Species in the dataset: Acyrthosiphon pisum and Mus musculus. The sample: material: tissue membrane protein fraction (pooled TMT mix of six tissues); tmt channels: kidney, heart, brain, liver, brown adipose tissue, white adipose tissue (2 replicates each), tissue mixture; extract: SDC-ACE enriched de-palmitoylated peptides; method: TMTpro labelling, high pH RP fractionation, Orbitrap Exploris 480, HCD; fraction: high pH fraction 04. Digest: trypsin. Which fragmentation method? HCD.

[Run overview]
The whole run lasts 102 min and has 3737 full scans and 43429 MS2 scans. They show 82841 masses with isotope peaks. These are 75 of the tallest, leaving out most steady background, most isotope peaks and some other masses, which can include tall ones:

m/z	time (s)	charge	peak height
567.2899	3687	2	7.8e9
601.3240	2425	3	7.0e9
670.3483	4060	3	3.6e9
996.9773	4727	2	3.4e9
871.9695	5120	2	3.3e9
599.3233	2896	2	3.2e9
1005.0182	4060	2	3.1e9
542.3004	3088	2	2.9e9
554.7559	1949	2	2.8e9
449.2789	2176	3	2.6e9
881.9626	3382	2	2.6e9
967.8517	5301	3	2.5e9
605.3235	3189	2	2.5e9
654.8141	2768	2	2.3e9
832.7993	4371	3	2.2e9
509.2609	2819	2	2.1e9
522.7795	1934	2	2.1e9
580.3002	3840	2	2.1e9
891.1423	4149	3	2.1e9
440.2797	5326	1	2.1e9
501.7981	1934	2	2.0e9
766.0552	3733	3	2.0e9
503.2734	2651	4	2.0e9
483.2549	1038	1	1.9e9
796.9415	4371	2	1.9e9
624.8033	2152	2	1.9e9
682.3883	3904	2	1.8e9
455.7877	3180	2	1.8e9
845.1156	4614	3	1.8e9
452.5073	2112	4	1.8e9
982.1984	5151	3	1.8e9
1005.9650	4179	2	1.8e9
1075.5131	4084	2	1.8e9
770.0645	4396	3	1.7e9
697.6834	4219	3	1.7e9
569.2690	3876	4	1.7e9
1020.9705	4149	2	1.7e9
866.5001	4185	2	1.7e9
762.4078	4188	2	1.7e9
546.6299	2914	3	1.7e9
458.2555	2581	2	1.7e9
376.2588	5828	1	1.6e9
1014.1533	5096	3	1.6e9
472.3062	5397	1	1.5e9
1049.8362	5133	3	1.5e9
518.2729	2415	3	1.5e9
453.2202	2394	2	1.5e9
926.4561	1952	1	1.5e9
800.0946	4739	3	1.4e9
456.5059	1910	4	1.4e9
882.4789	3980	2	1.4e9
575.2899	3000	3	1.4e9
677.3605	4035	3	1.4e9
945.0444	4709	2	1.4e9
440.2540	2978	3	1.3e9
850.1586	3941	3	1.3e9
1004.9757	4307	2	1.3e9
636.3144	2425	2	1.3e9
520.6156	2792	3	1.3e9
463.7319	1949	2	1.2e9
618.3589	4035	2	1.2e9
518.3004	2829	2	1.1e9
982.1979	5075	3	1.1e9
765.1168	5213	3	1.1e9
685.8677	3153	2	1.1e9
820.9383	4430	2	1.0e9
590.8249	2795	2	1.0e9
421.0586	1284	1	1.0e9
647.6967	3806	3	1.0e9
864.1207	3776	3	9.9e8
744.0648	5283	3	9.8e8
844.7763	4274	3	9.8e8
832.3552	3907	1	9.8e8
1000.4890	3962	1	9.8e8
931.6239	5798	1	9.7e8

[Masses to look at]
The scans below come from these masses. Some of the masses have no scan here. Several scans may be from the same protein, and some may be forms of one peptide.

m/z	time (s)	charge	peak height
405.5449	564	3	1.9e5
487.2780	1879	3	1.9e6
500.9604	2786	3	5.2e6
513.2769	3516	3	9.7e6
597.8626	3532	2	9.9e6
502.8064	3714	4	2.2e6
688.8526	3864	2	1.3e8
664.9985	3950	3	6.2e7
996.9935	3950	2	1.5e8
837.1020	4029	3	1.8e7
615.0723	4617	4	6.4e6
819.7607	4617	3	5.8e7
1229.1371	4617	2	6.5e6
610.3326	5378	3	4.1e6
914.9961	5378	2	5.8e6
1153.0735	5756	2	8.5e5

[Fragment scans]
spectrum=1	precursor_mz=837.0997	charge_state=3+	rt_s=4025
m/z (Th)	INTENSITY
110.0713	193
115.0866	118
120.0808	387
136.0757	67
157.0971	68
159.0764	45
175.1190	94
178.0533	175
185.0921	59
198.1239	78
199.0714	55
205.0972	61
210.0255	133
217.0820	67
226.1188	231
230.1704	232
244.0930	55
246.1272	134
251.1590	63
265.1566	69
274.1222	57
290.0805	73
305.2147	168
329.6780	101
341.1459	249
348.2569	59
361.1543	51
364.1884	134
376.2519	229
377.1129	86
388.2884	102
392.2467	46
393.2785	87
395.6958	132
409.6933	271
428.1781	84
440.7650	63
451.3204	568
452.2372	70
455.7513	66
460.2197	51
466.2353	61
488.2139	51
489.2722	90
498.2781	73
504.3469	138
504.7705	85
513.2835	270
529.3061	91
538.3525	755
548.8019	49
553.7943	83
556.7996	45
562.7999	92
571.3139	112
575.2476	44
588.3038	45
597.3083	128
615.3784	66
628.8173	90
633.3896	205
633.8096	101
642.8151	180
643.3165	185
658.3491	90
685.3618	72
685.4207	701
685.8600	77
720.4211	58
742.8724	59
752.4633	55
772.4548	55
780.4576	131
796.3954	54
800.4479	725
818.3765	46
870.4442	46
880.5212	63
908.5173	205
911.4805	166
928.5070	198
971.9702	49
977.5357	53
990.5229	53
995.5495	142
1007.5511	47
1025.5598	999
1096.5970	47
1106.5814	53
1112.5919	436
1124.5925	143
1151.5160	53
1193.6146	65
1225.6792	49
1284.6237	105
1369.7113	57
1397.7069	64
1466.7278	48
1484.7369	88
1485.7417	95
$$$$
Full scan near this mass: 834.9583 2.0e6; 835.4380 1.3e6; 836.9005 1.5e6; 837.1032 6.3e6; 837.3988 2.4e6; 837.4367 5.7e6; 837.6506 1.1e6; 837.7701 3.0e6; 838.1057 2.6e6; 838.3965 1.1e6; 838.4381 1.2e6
Peaks accounted for: 451.3204 (y1+) | 538.3525 (y2+) | 685.4207 (y3+) | 800.4479 (y4+) | 928.5070 (y5+) | 1025.5598 (y6+) | 513.2835 (y6++) | 1112.5919 (y7+) | 556.7996 (y7++) | 1225.6792 (y8+) | 504.3469 (b2+) | 633.3896 (b3+) | 780.4576 (b4+) | 908.5173 (b6+) | 995.5495 (b7+) | 498.2781 (b7++) | 1124.5925 (b8+) | 562.7999 (b8++) | 1284.6237 (b9+) | 642.8151 (b9++) | 1397.7069 (b10+) | 1484.7369 (b11+) | 742.8724 (b11++) | 911.4805 (y5-NH3+) | 455.7513 (y5-H2O++) | 1007.5511 (y6-H2O+) | 504.7705 (y6-NH3++) | 615.3784 (b3-H2O+) | 977.5357 (b7-H2O+) | 489.2722 (b7-H2O++) | 1106.5814 (b8-H2O+) | 553.7943 (b8-H2O++) | 633.8096 (b9-H2O++) | 1466.7278 (b11-H2O+) | 752.4633 (a4+) | 880.5212 (a6+) | 1096.5970 (a8+) | 1369.7113 (a10+) | 157.0971 (internal-SP-CO) | 159.0764 (internal-AS) | 185.0921 (internal-SP) | 198.1239 (internal-PQ-CO) | 199.0714 (internal-SE-H2O) | 205.0972 (internal-FG) | 217.0820 (internal-SE) | 226.1188 (internal-PQ) | 244.0930 (internal-QD) | 246.1272 (internal-C(+57.02)I-CO) | 274.1222 (internal-C(+57.02)I) | 290.0805 (internal-EC(+57.02)) | 341.1459 (internal-PQD) | 361.1543 (internal-C(+57.02)IS) | 377.1129 (internal-SEC(+57.02)) | 428.1781 (internal-SPQD) | 488.2139 (internal-PQDF) | 575.2476 (internal-PQDFS) | 120.0808 (imm. F) | 305.2147 (tag ion) | 643.3165 (b9++ isotope) | 1485.7417 (b11+ isotope)
Proposed peptide: AK(+304.21)EFGASEC(+57.02)ISPQDFSK(+304.21)
Probability correct: 0.99

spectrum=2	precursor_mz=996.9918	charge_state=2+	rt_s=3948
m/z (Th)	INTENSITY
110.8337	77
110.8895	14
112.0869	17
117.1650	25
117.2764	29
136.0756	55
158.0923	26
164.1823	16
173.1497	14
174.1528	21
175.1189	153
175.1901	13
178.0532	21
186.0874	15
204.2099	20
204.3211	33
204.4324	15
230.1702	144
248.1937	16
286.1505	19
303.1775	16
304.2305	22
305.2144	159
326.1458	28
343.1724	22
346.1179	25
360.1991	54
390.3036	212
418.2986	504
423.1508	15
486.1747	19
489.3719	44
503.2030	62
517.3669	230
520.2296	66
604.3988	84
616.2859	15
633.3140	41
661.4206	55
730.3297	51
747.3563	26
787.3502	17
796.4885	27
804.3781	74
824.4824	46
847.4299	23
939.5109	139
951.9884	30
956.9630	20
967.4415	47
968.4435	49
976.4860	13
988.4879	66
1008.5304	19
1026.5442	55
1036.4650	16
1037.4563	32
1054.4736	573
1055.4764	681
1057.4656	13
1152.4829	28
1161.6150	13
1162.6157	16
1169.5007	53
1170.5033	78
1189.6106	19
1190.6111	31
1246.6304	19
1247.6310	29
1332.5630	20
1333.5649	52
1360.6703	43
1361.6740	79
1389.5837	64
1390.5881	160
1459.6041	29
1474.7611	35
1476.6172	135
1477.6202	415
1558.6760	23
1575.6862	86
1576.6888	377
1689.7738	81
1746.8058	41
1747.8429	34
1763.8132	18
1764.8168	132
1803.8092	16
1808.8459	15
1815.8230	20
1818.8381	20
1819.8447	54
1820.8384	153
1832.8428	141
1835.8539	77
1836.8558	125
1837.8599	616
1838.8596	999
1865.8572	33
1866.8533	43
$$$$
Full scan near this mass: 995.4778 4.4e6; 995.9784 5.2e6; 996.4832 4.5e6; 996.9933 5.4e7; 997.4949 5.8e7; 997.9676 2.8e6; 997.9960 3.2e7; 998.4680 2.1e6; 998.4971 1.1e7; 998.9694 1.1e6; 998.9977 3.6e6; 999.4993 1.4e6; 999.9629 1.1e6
Peaks accounted for: 175.1189 (y1+) | 303.1775 (y2+) | 360.1991 (y3+) | 520.2296 (y4+) | 633.3140 (y5+) | 747.3563 (y6+) | 804.3781 (y7+) | 967.4415 (y8+) | 1054.4736 (y9+) | 1169.5007 (y10+) | 1332.5630 (y11+) | 1389.5837 (y12+) | 1476.6172 (y13+) | 1575.6862 (y14+) | 418.2986 (b1+) | 517.3669 (b2+) | 604.3988 (b3+) | 661.4206 (b4+) | 824.4824 (b5+) | 939.5109 (b6+) | 1026.5442 (b7+) | 1189.6106 (b8+) | 1246.6304 (b9+) | 1360.6703 (b10+) | 158.0923 (y1-NH3+) | 286.1505 (y2-NH3+) | 343.1724 (y3-NH3+) | 503.2030 (y4-NH3+) | 616.2859 (y5-NH3+) | 730.3297 (y6-NH3+) | 787.3502 (y7-NH3+) | 1036.4650 (y9-H2O+) | 1037.4563 (y9-NH3+) | 1152.4829 (y10-NH3+) | 1008.5304 (b7-H2O+) | 390.3036 (a1+) | 489.3719 (a2+) | 796.4885 (a5+) | 1161.6150 (a8+) | 988.4879 (p-NH3++) | 346.1179 (internal-C(+57.02)GQ) | 423.1508 (internal-SGYD) | 112.0869 (imm. R-NH3) | 136.0756 (imm. Y) | 305.2144 (tag ion) | 968.4435 (y8+ isotope) | 1055.4764 (y9+ isotope) | 1162.6157 (a8+ isotope) | 1247.6310 (b9+ isotope)
Proposed peptide: (+304.21)-LVSGYDSYGNIC(+57.02)GQR
Probability correct: 0.99

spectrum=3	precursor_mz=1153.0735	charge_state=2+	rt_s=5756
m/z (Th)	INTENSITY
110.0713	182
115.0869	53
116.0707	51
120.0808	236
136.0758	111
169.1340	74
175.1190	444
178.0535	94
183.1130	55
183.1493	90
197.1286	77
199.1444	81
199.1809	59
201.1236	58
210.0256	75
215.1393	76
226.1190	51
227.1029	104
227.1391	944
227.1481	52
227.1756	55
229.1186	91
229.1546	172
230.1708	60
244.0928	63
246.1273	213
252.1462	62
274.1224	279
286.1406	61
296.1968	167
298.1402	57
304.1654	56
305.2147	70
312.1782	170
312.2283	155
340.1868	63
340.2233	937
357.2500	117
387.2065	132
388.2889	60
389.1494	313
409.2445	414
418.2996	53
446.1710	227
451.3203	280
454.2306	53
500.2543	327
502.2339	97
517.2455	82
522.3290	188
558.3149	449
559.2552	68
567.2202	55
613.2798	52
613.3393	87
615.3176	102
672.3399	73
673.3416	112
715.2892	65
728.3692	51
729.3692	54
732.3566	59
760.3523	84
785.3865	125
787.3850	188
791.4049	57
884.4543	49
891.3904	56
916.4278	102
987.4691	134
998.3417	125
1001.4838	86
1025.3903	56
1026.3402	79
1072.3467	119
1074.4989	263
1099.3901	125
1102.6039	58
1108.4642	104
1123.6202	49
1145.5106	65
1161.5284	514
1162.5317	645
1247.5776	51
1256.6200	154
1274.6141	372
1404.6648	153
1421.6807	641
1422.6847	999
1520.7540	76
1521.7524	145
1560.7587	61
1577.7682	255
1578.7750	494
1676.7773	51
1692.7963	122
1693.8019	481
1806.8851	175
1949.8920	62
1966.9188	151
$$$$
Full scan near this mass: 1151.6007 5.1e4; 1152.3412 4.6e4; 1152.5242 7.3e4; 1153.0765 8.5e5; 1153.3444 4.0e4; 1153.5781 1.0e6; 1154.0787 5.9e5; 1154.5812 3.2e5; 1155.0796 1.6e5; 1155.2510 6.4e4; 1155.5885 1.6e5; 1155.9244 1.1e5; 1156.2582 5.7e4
Peaks accounted for: 175.1190 (y1+) | 312.1782 (y2+) | 558.3149 (y4+) | 673.3416 (y5+) | 787.3850 (y6+) | 916.4278 (y7+) | 987.4691 (y8+) | 1074.4989 (y9+) | 1161.5284 (y10+) | 1274.6141 (y11+) | 1421.6807 (y12+) | 1520.7540 (y13+) | 1577.7682 (y14+) | 1692.7963 (y15+) | 227.1391 (b2+) | 340.2233 (b3+) | 500.2543 (b4+) | 613.3393 (b5+) | 728.3692 (b6+) | 785.3865 (b7+) | 884.4543 (b8+) | 1404.6648 (y12-NH3+) | 1560.7587 (y14-NH3+) | 199.1444 (a2+) | 312.2283 (a3+) | 183.1130 (internal-LS-H2O) | 199.1809 (internal-LL-CO) | 201.1236 (internal-LS) | 227.1756 (internal-LL) | 229.1186 (internal-LD) | 244.0928 (internal-EN) | 246.1273 (internal-LC(+57.02)-CO) | 274.1224 (internal-LC(+57.02)) | 286.1406 (internal-LDG) | 304.1654 (internal-GVF) | 387.2065 (internal-LLC(+57.02)) | 389.1494 (internal-C(+57.02)LD) | 446.1710 (internal-C(+57.02)LDG) | 502.2339 (internal-LC(+57.02)LD) | 110.0713 (imm. H) | 120.0808 (imm. F) | 1162.5317 (y10+ isotope) | 1422.6847 (y12+ isotope)
Proposed peptide: (+42.01)-ALLC(+57.02)LDGVFLSSAENDFVHR
Probability correct: 0.99

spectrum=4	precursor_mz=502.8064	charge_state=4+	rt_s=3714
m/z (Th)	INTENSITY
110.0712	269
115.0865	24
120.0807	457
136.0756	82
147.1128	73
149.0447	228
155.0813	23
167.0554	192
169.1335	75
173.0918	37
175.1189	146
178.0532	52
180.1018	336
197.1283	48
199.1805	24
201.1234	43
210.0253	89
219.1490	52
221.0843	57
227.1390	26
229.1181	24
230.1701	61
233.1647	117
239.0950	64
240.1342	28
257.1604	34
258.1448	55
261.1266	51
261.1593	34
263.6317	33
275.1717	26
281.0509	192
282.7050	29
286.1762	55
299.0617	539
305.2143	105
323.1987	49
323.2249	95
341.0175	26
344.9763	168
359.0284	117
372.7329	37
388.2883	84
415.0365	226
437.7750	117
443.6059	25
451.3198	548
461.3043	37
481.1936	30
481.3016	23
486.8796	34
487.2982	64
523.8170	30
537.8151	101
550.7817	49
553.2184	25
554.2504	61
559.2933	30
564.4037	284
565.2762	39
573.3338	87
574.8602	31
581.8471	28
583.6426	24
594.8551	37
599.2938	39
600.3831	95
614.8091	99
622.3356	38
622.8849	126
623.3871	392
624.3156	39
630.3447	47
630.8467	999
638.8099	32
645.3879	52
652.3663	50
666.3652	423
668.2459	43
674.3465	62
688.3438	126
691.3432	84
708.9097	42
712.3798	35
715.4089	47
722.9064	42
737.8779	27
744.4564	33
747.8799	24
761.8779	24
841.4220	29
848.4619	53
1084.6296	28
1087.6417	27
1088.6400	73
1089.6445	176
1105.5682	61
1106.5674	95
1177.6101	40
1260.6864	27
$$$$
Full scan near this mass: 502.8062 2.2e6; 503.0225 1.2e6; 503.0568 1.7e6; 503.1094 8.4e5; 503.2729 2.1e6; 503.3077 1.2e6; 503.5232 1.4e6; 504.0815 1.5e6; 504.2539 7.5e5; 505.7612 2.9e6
Peaks accounted for: 451.3198 (y1+) | 564.4037 (y2+) | 282.7050 (y2++) | 437.7750 (b5++) | 537.8151 (b7++) | 573.3338 (b8++) | 1260.6864 (b9+) | 630.8467 (b9++) | 666.3652 (b10++) | 722.9064 (b11++) | 622.3356 (b9-NH3++) | 305.2143 (tag ion)
Proposed peptide: RK(+304.21)AVDEAADALLK(+304.21)
Probability correct: 0.99

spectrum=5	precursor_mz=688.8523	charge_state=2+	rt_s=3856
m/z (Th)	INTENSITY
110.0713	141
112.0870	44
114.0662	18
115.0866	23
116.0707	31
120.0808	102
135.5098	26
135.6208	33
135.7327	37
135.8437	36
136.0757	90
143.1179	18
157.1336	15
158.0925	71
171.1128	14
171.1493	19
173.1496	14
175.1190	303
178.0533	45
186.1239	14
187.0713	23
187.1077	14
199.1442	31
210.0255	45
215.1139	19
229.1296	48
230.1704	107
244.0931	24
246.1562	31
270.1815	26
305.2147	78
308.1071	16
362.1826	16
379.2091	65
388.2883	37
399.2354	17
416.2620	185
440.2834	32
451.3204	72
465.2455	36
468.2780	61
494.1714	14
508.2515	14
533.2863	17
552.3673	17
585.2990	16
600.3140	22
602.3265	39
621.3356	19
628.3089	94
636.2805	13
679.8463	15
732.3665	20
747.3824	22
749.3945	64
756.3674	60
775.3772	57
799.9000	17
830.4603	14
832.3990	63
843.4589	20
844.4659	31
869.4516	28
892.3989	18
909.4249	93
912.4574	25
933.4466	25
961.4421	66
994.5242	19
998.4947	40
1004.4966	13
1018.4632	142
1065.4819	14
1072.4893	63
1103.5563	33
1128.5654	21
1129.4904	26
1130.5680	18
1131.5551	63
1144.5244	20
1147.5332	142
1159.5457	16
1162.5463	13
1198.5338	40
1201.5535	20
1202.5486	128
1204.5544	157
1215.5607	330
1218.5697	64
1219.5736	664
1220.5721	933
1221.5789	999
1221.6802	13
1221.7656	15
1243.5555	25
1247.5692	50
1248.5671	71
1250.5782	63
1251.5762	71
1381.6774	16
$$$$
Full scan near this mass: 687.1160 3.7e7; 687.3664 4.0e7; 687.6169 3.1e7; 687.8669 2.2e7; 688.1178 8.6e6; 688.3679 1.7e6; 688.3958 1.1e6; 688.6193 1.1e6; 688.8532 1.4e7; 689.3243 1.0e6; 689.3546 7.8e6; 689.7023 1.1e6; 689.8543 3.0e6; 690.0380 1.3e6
Peaks accounted for: 175.1190 (y1+) | 246.1562 (y2+) | 416.2620 (y4+) | 602.3265 (y6+) | 749.3945 (y7+) | 909.4249 (y8+) | 468.2780 (b1+) | 628.3089 (b2+) | 775.3772 (b3+) | 832.3990 (b4+) | 961.4421 (b5+) | 1018.4632 (b6+) | 1131.5551 (b7+) | 158.0925 (y1-NH3+) | 229.1296 (y2-NH3+) | 399.2354 (y4-NH3+) | 585.2990 (y6-NH3+) | 732.3665 (y7-NH3+) | 892.3989 (y8-NH3+) | 440.2834 (a1+) | 600.3140 (a2+) | 747.3824 (a3+) | 933.4466 (a5+) | 1103.5563 (a7+) | 679.8463 (p-H2O++) | 244.0931 (internal-GEG) | 494.1714 (internal-C(+57.02)FGE) | 112.0870 (imm. R-NH3) | 120.0808 (imm. F) | 136.0757 (imm. Y) | 305.2147 (tag ion)
Proposed peptide: (+304.21)-YC(+57.02)FGEGLAR
Probability correct: 0.99

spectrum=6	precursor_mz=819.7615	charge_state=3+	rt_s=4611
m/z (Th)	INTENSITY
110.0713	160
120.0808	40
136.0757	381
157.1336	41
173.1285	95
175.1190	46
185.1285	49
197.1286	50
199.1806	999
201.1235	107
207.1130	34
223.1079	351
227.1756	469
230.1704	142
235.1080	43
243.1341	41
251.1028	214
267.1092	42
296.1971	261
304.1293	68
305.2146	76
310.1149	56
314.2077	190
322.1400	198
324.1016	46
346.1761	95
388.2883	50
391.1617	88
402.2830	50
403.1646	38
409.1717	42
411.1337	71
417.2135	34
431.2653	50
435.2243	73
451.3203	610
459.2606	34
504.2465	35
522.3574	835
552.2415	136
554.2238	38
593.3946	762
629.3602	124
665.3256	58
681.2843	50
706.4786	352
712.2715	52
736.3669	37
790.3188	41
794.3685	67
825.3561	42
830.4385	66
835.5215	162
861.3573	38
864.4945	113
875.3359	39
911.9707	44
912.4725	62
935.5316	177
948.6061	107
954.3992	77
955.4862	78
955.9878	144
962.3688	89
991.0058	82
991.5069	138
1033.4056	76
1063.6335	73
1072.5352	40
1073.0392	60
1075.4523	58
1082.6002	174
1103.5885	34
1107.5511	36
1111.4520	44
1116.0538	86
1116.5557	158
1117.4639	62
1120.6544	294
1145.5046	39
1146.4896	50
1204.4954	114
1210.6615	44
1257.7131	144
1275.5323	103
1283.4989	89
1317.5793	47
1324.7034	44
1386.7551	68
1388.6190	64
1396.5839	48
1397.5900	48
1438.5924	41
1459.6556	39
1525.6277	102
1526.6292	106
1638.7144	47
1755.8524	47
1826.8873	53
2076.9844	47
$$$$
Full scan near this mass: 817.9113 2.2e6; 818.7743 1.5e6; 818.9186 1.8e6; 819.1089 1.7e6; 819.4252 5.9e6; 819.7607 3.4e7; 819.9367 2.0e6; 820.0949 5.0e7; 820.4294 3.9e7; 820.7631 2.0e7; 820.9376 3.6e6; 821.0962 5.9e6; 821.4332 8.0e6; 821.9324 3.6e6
Peaks accounted for: 451.3203 (y1+) | 522.3574 (y2+) | 593.3946 (y3+) | 706.4786 (y4+) | 835.5215 (y5+) | 948.6061 (y6+) | 1063.6335 (y7+) | 1120.6544 (y8+) | 1257.7131 (y9+) | 629.3602 (y9++) | 1386.7551 (y10+) | 830.4385 (y12++) | 911.9707 (y13++) | 955.4862 (y14++) | 991.0058 (y15++) | 1072.5352 (y16++) | 1116.0538 (y17++) | 227.1756 (b2+) | 314.2077 (b3+) | 296.1971 (b3-H2O+) | 459.2606 (b4-H2O+) | 199.1806 (a2+) | 157.1336 (internal-LA-CO) | 173.1285 (internal-LS-CO) | 185.1285 (internal-LA) | 201.1235 (internal-LS) | 207.1130 (internal-YA-CO) | 223.1079 (internal-SY-CO) | 235.1080 (internal-YA) | 243.1341 (internal-IE) | 251.1028 (internal-SY) | 267.1092 (internal-EH) | 304.1293 (internal-SYA-H2O) | 310.1149 (internal-HGD) | 322.1400 (internal-SYA) | 324.1016 (internal-YC(+57.02)) | 403.1646 (internal-C(+57.02)IE) | 409.1717 (internal-SYAS) | 411.1337 (internal-SYC(+57.02)) | 435.2243 (internal-LSYA) | 110.0713 (imm. H) | 136.0757 (imm. Y) | 305.2146 (tag ion) | 912.4725 (y13++ isotope) | 955.9878 (y14++ isotope) | 991.5069 (y15++ isotope) | 1073.0392 (y16++ isotope) | 1116.5557 (y17++ isotope)
Proposed peptide: LLSYASYC(+57.02)IEHGDLELAAK(+304.21)
Probability correct: 0.99

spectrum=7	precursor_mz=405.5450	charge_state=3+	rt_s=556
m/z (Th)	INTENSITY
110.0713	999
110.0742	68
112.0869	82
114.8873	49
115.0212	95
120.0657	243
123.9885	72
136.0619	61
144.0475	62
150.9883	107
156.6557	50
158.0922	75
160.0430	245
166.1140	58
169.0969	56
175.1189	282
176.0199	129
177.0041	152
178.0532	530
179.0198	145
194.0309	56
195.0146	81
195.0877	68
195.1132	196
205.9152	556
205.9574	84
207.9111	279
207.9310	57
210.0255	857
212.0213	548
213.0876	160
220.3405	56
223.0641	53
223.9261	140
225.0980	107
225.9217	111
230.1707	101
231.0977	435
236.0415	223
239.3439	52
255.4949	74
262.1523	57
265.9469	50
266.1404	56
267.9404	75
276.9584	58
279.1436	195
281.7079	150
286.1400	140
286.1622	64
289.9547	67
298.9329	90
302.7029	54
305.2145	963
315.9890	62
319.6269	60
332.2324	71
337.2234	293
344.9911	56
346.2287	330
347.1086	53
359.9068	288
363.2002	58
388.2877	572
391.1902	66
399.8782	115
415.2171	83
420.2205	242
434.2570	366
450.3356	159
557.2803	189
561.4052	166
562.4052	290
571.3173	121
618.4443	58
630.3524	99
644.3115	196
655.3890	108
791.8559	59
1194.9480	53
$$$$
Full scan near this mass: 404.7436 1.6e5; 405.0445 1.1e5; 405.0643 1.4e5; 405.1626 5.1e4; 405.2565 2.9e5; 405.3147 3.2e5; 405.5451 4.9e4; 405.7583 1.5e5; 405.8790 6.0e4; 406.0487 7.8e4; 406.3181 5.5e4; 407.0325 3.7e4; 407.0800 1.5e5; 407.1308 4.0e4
Peaks accounted for: 175.1189 (y1+) | 262.1523 (y2+) | 363.2002 (y3+) | 420.2205 (y4+) | 557.2803 (y5+) | 279.1436 (y5++) | 644.3115 (y6+) | 391.1902 (y7++) | 434.2570 (b1+) | 571.3173 (b2+) | 286.1622 (b2++) | 158.0922 (y1-NH3+) | 630.3524 (a3+) | 110.0713 (imm. H) | 112.0869 (imm. R-NH3) | 305.2145 (tag ion)
Proposed peptide: (+304.21)-EHSHGTSR
Probability correct: 0.99

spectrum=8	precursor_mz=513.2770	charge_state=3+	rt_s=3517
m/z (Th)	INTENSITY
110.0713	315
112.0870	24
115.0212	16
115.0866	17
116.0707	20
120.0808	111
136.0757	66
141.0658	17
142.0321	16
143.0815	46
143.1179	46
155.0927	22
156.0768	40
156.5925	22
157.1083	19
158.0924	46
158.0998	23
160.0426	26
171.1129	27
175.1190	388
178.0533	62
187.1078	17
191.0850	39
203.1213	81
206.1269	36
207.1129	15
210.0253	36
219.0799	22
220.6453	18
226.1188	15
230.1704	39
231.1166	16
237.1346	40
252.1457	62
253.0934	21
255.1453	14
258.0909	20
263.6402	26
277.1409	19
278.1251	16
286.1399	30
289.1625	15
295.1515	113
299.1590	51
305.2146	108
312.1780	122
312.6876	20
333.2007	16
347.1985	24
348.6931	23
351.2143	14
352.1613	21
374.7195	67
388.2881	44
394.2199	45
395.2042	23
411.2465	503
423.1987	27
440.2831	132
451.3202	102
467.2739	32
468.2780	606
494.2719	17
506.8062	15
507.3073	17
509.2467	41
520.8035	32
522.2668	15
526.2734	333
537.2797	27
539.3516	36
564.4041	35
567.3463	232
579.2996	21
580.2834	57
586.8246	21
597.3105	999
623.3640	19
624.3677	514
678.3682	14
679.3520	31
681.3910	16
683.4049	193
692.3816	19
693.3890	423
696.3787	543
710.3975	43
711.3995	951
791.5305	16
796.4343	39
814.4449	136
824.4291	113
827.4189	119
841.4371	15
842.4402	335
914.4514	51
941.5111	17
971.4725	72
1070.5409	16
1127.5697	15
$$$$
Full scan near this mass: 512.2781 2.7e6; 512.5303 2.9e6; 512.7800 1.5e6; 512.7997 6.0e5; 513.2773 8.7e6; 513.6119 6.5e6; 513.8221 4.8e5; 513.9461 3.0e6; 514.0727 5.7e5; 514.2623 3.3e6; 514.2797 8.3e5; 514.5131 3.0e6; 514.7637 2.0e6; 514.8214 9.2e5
Peaks accounted for: 175.1190 (y1+) | 312.1780 (y2+) | 156.5925 (y2++) | 411.2465 (y3+) | 206.1269 (y3++) | 526.2734 (y4+) | 263.6402 (y4++) | 597.3105 (y5+) | 299.1590 (y5++) | 696.3787 (y6+) | 348.6931 (y6++) | 827.4189 (y7+) | 914.4514 (y8+) | 971.4725 (y9+) | 1070.5409 (y10+) | 468.2780 (b1+) | 567.3463 (b2+) | 624.3677 (b3+) | 711.3995 (b4+) | 842.4402 (b5+) | 941.5111 (b6+) | 1127.5697 (b8+) | 157.1083 (y1-H2O+) | 158.0924 (y1-NH3+) | 295.1515 (y2-NH3+) | 394.2199 (y3-NH3+) | 509.2467 (y4-NH3+) | 579.2996 (y5-H2O+) | 580.2834 (y5-NH3+) | 678.3682 (y6-H2O+) | 679.3520 (y6-NH3+) | 693.3890 (b4-H2O+) | 824.4291 (b5-H2O+) | 440.2831 (a1+) | 539.3516 (a2+) | 683.4049 (a4+) | 814.4449 (a5+) | 143.1179 (internal-VA-CO) | 171.1129 (internal-VA) | 191.0850 (internal-SM-CO) | 203.1213 (internal-MV-CO) | 219.0799 (internal-SM) | 231.1166 (internal-MV) | 237.1346 (internal-VH) | 286.1399 (internal-VAD) | 352.1613 (internal-DVH) | 423.1987 (internal-ADVH) | 110.0713 (imm. H) | 112.0870 (imm. R-NH3) | 136.0757 (imm. Y) | 305.2146 (tag ion)
Proposed peptide: (+304.21)-YVGSMVADVHR
Probability correct: 0.99

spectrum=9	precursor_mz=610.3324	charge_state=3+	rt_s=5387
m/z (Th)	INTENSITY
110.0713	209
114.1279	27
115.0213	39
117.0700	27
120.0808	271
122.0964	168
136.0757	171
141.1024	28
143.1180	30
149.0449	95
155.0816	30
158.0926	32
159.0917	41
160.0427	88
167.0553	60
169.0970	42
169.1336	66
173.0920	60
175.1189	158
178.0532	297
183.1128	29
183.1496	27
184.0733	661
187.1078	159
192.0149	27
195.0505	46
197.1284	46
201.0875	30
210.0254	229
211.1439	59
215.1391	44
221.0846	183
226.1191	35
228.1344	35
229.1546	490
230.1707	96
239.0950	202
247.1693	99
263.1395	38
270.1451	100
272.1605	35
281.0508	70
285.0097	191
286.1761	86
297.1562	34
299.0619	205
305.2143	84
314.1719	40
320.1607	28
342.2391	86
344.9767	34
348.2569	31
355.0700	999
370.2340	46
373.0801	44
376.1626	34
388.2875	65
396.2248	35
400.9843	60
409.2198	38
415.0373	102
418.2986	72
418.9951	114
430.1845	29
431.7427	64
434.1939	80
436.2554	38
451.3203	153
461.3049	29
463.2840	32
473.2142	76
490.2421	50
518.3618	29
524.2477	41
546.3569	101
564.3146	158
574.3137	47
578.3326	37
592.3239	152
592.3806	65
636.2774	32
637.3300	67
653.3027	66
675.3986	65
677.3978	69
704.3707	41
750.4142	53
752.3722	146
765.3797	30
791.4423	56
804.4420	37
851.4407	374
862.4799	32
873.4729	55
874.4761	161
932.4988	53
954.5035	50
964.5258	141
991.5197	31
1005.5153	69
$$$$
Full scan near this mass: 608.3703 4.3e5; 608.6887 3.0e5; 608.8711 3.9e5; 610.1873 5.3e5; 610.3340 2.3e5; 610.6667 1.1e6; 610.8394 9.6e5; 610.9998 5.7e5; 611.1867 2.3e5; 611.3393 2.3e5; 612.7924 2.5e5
Peaks accounted for: 175.1189 (y1+) | 409.2198 (y3+) | 524.2477 (y4+) | 637.3300 (y5+) | 750.4142 (y6+) | 954.5035 (y8+) | 418.2986 (b1+) | 546.3569 (b2+) | 675.3986 (b3+) | 804.4420 (b4+) | 932.4988 (b6+) | 158.0926 (y1-NH3+) | 518.3618 (a2+) | 120.0808 (imm. F) | 305.2143 (tag ion)
Proposed peptide: (+304.21)-IQEEAGFLIDSFR
Probability correct: 0.90

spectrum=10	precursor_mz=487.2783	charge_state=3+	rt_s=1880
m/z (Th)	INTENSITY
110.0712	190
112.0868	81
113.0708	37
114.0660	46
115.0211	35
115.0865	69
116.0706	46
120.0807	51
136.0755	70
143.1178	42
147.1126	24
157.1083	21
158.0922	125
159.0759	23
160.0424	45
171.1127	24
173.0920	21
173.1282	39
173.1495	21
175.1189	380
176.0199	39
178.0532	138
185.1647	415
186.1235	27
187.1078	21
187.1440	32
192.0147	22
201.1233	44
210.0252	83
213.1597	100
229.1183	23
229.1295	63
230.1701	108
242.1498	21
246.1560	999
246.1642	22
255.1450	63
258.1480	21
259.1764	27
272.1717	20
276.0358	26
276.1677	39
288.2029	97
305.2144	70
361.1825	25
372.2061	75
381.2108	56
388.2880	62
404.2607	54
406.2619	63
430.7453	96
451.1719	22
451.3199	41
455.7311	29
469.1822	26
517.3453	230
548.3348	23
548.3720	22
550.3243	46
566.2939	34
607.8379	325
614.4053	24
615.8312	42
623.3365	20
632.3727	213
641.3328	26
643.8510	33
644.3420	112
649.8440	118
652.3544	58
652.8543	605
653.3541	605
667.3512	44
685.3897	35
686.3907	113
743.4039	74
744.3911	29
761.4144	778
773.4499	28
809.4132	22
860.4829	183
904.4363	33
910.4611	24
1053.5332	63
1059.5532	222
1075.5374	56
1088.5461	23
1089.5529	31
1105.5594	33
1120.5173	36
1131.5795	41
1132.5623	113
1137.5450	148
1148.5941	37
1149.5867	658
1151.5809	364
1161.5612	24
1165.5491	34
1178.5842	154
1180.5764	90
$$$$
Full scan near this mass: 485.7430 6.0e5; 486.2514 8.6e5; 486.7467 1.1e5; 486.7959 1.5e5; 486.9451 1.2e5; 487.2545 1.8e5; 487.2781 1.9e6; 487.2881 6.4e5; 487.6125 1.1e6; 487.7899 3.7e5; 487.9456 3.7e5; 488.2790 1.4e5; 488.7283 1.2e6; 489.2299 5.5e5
Peaks accounted for: 175.1189 (y1+) | 246.1560 (y2+) | 361.1825 (y3+) | 406.2619 (b1+) | 566.2939 (b2+) | 550.3243 (b4++) | 607.8379 (b5++) | 157.1083 (y1-H2O+) | 158.0922 (y1-NH3+) | 229.1295 (y2-NH3+) | 809.4132 (internal-C(+57.02)TK(+304.21)D) | 112.0868 (imm. R-NH3) | 305.2144 (tag ion)
Proposed peptide: (+304.21)-TC(+57.02)TK(+304.21)DAR
Probability correct: 0.90

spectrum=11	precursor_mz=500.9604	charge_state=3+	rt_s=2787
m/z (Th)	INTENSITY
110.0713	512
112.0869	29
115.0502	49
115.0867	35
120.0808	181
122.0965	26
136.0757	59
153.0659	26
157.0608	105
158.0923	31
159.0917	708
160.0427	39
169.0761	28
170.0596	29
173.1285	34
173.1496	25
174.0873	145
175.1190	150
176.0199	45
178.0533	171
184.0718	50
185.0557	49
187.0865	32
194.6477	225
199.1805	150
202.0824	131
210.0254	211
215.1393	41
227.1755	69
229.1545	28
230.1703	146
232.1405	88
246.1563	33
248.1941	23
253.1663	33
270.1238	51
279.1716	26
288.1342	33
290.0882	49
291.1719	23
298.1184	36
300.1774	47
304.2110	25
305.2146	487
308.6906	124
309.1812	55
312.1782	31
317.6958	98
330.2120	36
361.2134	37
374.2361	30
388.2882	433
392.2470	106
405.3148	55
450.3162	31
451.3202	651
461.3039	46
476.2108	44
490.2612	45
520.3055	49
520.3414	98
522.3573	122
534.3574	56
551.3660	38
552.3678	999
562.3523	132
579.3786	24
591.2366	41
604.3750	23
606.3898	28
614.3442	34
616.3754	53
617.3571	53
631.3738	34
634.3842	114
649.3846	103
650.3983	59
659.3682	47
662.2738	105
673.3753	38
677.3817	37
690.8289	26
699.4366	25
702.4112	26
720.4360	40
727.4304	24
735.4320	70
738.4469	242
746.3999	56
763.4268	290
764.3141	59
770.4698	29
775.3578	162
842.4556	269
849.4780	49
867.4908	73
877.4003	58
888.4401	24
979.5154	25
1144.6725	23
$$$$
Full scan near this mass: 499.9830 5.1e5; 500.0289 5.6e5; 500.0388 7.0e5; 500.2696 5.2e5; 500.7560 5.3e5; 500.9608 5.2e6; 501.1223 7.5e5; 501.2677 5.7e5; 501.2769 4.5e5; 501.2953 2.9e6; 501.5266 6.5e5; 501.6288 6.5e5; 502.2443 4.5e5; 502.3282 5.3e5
Peaks accounted for: 451.3202 (y1+) | 552.3678 (y2+) | 738.4469 (y3+) | 867.4908 (y4+) | 650.3983 (y5++) | 202.0824 (b2+) | 634.3842 (b3+) | 317.6958 (b3++) | 763.4268 (b4+) | 534.3574 (y2-H2O+) | 720.4360 (y3-H2O+) | 361.2134 (y3-NH3++) | 849.4780 (y4-H2O+) | 184.0718 (b2-H2O+) | 185.0557 (b2-NH3+) | 616.3754 (b3-H2O+) | 617.3571 (b3-NH3+) | 308.6906 (b3-H2O++) | 309.1812 (b3-NH3++) | 746.3999 (b4-NH3+) | 174.0873 (a2+) | 606.3898 (a3+) | 735.4320 (a4+) | 270.1238 (internal-WT-H2O) | 288.1342 (internal-WT) | 520.3414 (internal-SK(+304.21)) | 562.3523 (internal-K(+304.21)E) | 631.3738 (internal-SK(+304.21)E-H2O) | 649.3846 (internal-SK(+304.21)E) | 159.0917 (imm. W) | 305.2146 (tag ion)
Proposed peptide: NSK(+304.21)EWTK(+304.21)
Probability correct: 0.99

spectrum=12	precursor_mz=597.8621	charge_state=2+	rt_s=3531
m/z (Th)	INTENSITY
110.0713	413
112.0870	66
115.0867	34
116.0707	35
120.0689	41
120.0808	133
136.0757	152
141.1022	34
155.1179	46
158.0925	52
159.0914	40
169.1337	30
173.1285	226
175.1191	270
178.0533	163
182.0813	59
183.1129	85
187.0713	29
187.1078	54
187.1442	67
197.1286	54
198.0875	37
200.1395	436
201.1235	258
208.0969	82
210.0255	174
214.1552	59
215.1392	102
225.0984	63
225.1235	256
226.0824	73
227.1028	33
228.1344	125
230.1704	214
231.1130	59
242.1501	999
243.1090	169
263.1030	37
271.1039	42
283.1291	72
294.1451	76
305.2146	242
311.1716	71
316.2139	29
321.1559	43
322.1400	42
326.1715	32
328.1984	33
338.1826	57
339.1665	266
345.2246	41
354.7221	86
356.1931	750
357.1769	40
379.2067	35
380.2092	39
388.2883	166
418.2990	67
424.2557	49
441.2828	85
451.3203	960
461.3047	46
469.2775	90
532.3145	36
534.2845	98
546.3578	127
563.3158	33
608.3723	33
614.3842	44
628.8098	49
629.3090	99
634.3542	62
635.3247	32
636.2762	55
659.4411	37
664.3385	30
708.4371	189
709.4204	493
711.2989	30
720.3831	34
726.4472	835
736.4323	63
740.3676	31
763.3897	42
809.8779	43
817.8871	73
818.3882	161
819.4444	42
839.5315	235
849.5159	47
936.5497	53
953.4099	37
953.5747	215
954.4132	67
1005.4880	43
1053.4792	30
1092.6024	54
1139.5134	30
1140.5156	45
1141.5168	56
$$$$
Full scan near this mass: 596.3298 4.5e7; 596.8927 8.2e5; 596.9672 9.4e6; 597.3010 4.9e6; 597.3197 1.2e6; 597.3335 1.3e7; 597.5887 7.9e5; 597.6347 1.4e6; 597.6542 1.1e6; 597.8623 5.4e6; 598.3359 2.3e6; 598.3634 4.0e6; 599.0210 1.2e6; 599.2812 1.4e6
Peaks accounted for: 451.3203 (y1+) | 726.4472 (y3+) | 839.5315 (y4+) | 953.5747 (y5+) | 242.1501 (b2+) | 356.1931 (b3+) | 469.2775 (b4+) | 708.4371 (y3-H2O+) | 709.4204 (y3-NH3+) | 936.5497 (y5-NH3+) | 225.1235 (b2-NH3+) | 338.1826 (b3-H2O+) | 339.1665 (b3-NH3+) | 214.1552 (a2+) | 328.1984 (a3+) | 441.2828 (a4+) | 200.1395 (internal-NI-CO) | 228.1344 (internal-NI) | 243.1090 (internal-QN) | 120.0808 (imm. F) | 305.2146 (tag ion)
Proposed peptide: LQNIQFK(+304.21)
Probability correct: 0.85

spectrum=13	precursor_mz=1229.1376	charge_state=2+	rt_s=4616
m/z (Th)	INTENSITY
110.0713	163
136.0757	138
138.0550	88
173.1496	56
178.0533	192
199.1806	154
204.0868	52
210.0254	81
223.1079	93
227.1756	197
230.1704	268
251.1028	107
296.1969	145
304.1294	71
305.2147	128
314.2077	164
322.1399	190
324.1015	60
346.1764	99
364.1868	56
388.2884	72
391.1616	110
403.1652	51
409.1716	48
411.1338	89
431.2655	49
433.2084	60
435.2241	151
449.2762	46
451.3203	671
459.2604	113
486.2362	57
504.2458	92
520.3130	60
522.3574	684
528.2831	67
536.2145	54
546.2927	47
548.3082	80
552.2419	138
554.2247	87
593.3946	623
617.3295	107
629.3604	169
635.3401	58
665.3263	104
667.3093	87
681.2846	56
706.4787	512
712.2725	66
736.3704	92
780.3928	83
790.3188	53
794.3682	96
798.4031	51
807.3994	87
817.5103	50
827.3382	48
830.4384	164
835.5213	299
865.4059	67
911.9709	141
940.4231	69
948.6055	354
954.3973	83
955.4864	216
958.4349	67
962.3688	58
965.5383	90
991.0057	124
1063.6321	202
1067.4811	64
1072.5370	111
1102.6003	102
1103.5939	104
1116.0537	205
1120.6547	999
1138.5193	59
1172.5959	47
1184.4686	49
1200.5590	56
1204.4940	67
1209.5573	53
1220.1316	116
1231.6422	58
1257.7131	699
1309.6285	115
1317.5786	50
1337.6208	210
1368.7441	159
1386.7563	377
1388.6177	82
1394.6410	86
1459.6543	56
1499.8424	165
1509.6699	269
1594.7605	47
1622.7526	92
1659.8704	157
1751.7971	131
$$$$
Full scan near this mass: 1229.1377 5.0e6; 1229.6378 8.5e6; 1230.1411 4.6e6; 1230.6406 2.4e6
The same neutral mass as scan 6, in a different charge state and at about the same time. The peaks in common include that scan's y9++, y10+, y12++, y13++, y14++, y15++, y16++ and y17++.
Peaks accounted for: 451.3203 (y1+) | 522.3574 (y2+) | 593.3946 (y3+) | 706.4787 (y4+) | 835.5213 (y5+) | 948.6055 (y6+) | 1063.6321 (y7+) | 1120.6547 (y8+) | 1257.7131 (y9+) | 629.3604 (y9++) | 1386.7563 (y10+) | 1499.8424 (y11+) | 1659.8704 (y12+) | 830.4384 (y12++) | 911.9709 (y13++) | 955.4864 (y14++) | 991.0057 (y15++) | 1072.5370 (y16++) | 1116.0537 (y17++) | 1172.5959 (y18++) | 227.1756 (b2+) | 314.2077 (b3+) | 548.3082 (b5+) | 635.3401 (b6+) | 798.4031 (b7+) | 958.4349 (b8+) | 1200.5590 (b10+) | 1337.6208 (b11+) | 1394.6410 (b12+) | 1509.6699 (b13+) | 1622.7526 (b14+) | 1751.7971 (b15+) | 817.5103 (y5-H2O+) | 1368.7441 (y10-H2O+) | 296.1969 (b3-H2O+) | 459.2604 (b4-H2O+) | 617.3295 (b6-H2O+) | 780.3928 (b7-H2O+) | 940.4231 (b8-H2O+) | 199.1806 (a2+) | 520.3130 (a5+) | 1309.6285 (a11+) | 1594.7605 (a14+) | 1220.1316 (p-H2O++) | 223.1079 (internal-SY-CO) | 251.1028 (internal-SY) | 304.1294 (internal-SYA-H2O) | 322.1399 (internal-SYA) | 324.1015 (internal-YC(+57.02)) | 346.1764 (internal-LSY-H2O) | 364.1868 (internal-LSY) | 403.1652 (internal-C(+57.02)IE) | 409.1716 (internal-SYAS) | 411.1338 (internal-SYC(+57.02)) | 435.2241 (internal-LSYA) | 110.0713 (imm. H) | 136.0757 (imm. Y) | 305.2147 (tag ion)
Proposed peptide: LLSYASYC(+57.02)IEHGDLELAAK(+304.21)
Probability correct: 0.99

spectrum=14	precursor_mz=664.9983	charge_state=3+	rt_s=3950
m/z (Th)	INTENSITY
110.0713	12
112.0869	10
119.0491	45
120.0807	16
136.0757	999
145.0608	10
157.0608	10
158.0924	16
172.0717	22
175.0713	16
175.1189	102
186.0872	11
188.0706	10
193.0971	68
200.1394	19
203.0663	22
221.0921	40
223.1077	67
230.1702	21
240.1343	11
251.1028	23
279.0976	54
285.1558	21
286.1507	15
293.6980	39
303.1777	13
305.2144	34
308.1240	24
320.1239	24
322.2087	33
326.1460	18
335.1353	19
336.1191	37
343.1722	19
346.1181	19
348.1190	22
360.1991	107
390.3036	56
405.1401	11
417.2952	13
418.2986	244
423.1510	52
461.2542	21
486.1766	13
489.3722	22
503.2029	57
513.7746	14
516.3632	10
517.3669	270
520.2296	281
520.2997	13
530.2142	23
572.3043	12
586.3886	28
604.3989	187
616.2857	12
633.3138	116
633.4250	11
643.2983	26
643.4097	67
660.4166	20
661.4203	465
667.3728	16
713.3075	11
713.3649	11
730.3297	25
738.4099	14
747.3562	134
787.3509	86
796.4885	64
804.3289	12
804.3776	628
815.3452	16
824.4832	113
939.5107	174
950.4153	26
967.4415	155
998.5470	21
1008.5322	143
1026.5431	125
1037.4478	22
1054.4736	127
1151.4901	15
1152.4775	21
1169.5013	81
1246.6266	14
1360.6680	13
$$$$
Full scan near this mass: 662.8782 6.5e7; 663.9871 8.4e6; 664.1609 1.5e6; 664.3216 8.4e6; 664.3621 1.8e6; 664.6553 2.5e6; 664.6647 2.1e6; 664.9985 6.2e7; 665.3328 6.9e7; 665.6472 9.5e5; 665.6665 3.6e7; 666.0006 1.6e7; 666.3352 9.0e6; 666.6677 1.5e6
Same neutral mass as scan 2, at another charge and at about the same time. Shared peaks include scan 2's y3+, y4+, y5+, y6+, y7+, y8+, y9+ and y10+.
Peaks accounted for: 175.1189 (y1+) | 303.1777 (y2+) | 360.1991 (y3+) | 520.2296 (y4+) | 633.3138 (y5+) | 747.3562 (y6+) | 804.3776 (y7+) | 967.4415 (y8+) | 1054.4736 (y9+) | 1169.5013 (y10+) | 418.2986 (b1+) | 517.3669 (b2+) | 604.3989 (b3+) | 661.4203 (b4+) | 824.4832 (b5+) | 939.5107 (b6+) | 1026.5431 (b7+) | 1246.6266 (b9+) | 1360.6680 (b10+) | 158.0924 (y1-NH3+) | 286.1507 (y2-NH3+) | 343.1722 (y3-NH3+) | 503.2029 (y4-NH3+) | 616.2857 (y5-NH3+) | 730.3297 (y6-NH3+) | 787.3509 (y7-NH3+) | 950.4153 (y8-NH3+) | 1037.4478 (y9-NH3+) | 1151.4901 (y10-H2O+) | 1152.4775 (y10-NH3+) | 586.3886 (b3-H2O+) | 643.4097 (b4-H2O+) | 1008.5322 (b7-H2O+) | 390.3036 (a1+) | 489.3722 (a2+) | 633.4250 (a4+) | 796.4885 (a5+) | 998.5470 (a7+) | 145.0608 (internal-SG) | 172.0717 (internal-GN) | 175.0713 (internal-DS-CO) | 186.0872 (internal-GQ) | 193.0971 (internal-GY-CO) | 203.0663 (internal-DS) | 221.0921 (internal-GY) | 223.1077 (internal-SY-CO) | 251.1028 (internal-SY) | 279.0976 (internal-YD) | 285.1558 (internal-GNI) | 308.1240 (internal-SGY) | 335.1353 (internal-YGN) | 336.1191 (internal-GYD) | 346.1181 (internal-C(+57.02)GQ) | 423.1510 (internal-SGYD) | 112.0869 (imm. R-NH3) | 136.0757 (imm. Y) | 305.2144 (tag ion)
Proposed peptide: (+304.21)-LVSGYDSYGNIC(+57.02)GQR
Probability correct: 0.99

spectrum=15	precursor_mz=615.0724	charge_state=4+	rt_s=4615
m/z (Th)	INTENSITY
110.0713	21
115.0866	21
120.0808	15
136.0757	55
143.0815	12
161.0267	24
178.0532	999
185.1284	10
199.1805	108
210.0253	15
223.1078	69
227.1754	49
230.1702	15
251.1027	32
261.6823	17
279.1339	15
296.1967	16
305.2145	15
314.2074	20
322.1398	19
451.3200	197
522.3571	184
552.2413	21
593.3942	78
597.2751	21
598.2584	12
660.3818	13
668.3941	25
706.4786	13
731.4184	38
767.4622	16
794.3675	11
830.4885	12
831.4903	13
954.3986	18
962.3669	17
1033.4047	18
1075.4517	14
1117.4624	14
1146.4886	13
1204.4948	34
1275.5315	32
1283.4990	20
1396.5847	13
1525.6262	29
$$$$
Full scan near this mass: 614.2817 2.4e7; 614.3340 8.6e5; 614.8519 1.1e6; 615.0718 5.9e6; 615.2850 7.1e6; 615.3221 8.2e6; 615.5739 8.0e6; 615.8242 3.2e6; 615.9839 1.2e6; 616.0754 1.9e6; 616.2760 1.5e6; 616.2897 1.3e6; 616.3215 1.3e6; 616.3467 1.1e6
The same neutral mass as scan 13, at another charge and at about the same time. Recurring here: that scan's b2+, b3+, y1+, y2+, y3+ and y4+.
Peaks accounted for: 451.3200 (y1+) | 522.3571 (y2+) | 261.6823 (y2++) | 593.3942 (y3+) | 706.4786 (y4+) | 227.1754 (b2+) | 314.2074 (b3+) | 296.1967 (b3-H2O+) | 199.1805 (a2+) | 322.1398 (internal-SYA) | 110.0713 (imm. H) | 136.0757 (imm. Y) | 305.2145 (tag ion)
Proposed peptide: LLSYASYC(+57.02)IEHGDLELAAK(+304.21)
Probability correct: 0.90

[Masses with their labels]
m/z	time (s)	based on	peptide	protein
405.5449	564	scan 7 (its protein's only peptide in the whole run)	(+304.21)-EHSHGTSR	Slc39a7 (rests on one peptide)
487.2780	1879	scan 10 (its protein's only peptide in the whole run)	(+304.21)-TC(+57.02)TK(+304.21)DAR	Evc (rests on one peptide)
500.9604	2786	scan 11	NSK(+304.21)EWTK(+304.21)	Pygb
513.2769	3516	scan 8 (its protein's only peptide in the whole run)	(+304.21)-YVGSMVADVHR	Fbp2 (rests on one peptide)
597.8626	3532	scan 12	LQNIQFK(+304.21)	Acads
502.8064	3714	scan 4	RK(+304.21)AVDEAADALLK(+304.21)	Immt
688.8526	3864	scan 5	(+304.21)-YC(+57.02)FGEGLAR	Cyp2a4 (or a close relative)
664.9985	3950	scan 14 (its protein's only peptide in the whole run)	(+304.21)-LVSGYDSYGNIC(+57.02)GQR	Slc44a1 (rests on one peptide)
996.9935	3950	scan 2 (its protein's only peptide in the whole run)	(+304.21)-LVSGYDSYGNIC(+57.02)GQR	Slc44a1 (rests on one peptide)
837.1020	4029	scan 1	AK(+304.21)EFGASEC(+57.02)ISPQDFSK(+304.21)	Adh5
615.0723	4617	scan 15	LLSYASYC(+57.02)IEHGDLELAAK(+304.21)	Immt
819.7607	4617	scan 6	LLSYASYC(+57.02)IEHGDLELAAK(+304.21)	Immt
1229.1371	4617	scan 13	LLSYASYC(+57.02)IEHGDLELAAK(+304.21)	Immt
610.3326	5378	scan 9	(+304.21)-IQEEAGFLIDSFR	Cyp2a4 (or a close relative)
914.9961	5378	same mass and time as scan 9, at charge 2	(+304.21)-IQEEAGFLIDSFR	Cyp2a4 (or a close relative)
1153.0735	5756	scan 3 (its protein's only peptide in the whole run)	(+42.01)-ALLC(+57.02)LDGVFLSSAENDFVHR	R3hcc1 (rests on one peptide)

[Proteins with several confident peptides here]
- Scans 4, 6, 13 and 15: 2 peptides of MICOS complex subunit Mic60 (Immt, Q8CAQ8). These scans cover residues 284-296 and 689-707 of its 757 residues.
- Scans 5 and 9: 2 peptides of Cytochrome P450 2A4 (Cyp2a4, P15392). These scans cover residues 149-161 and 438-446 of its 494 residues. Each could also come from a close relative.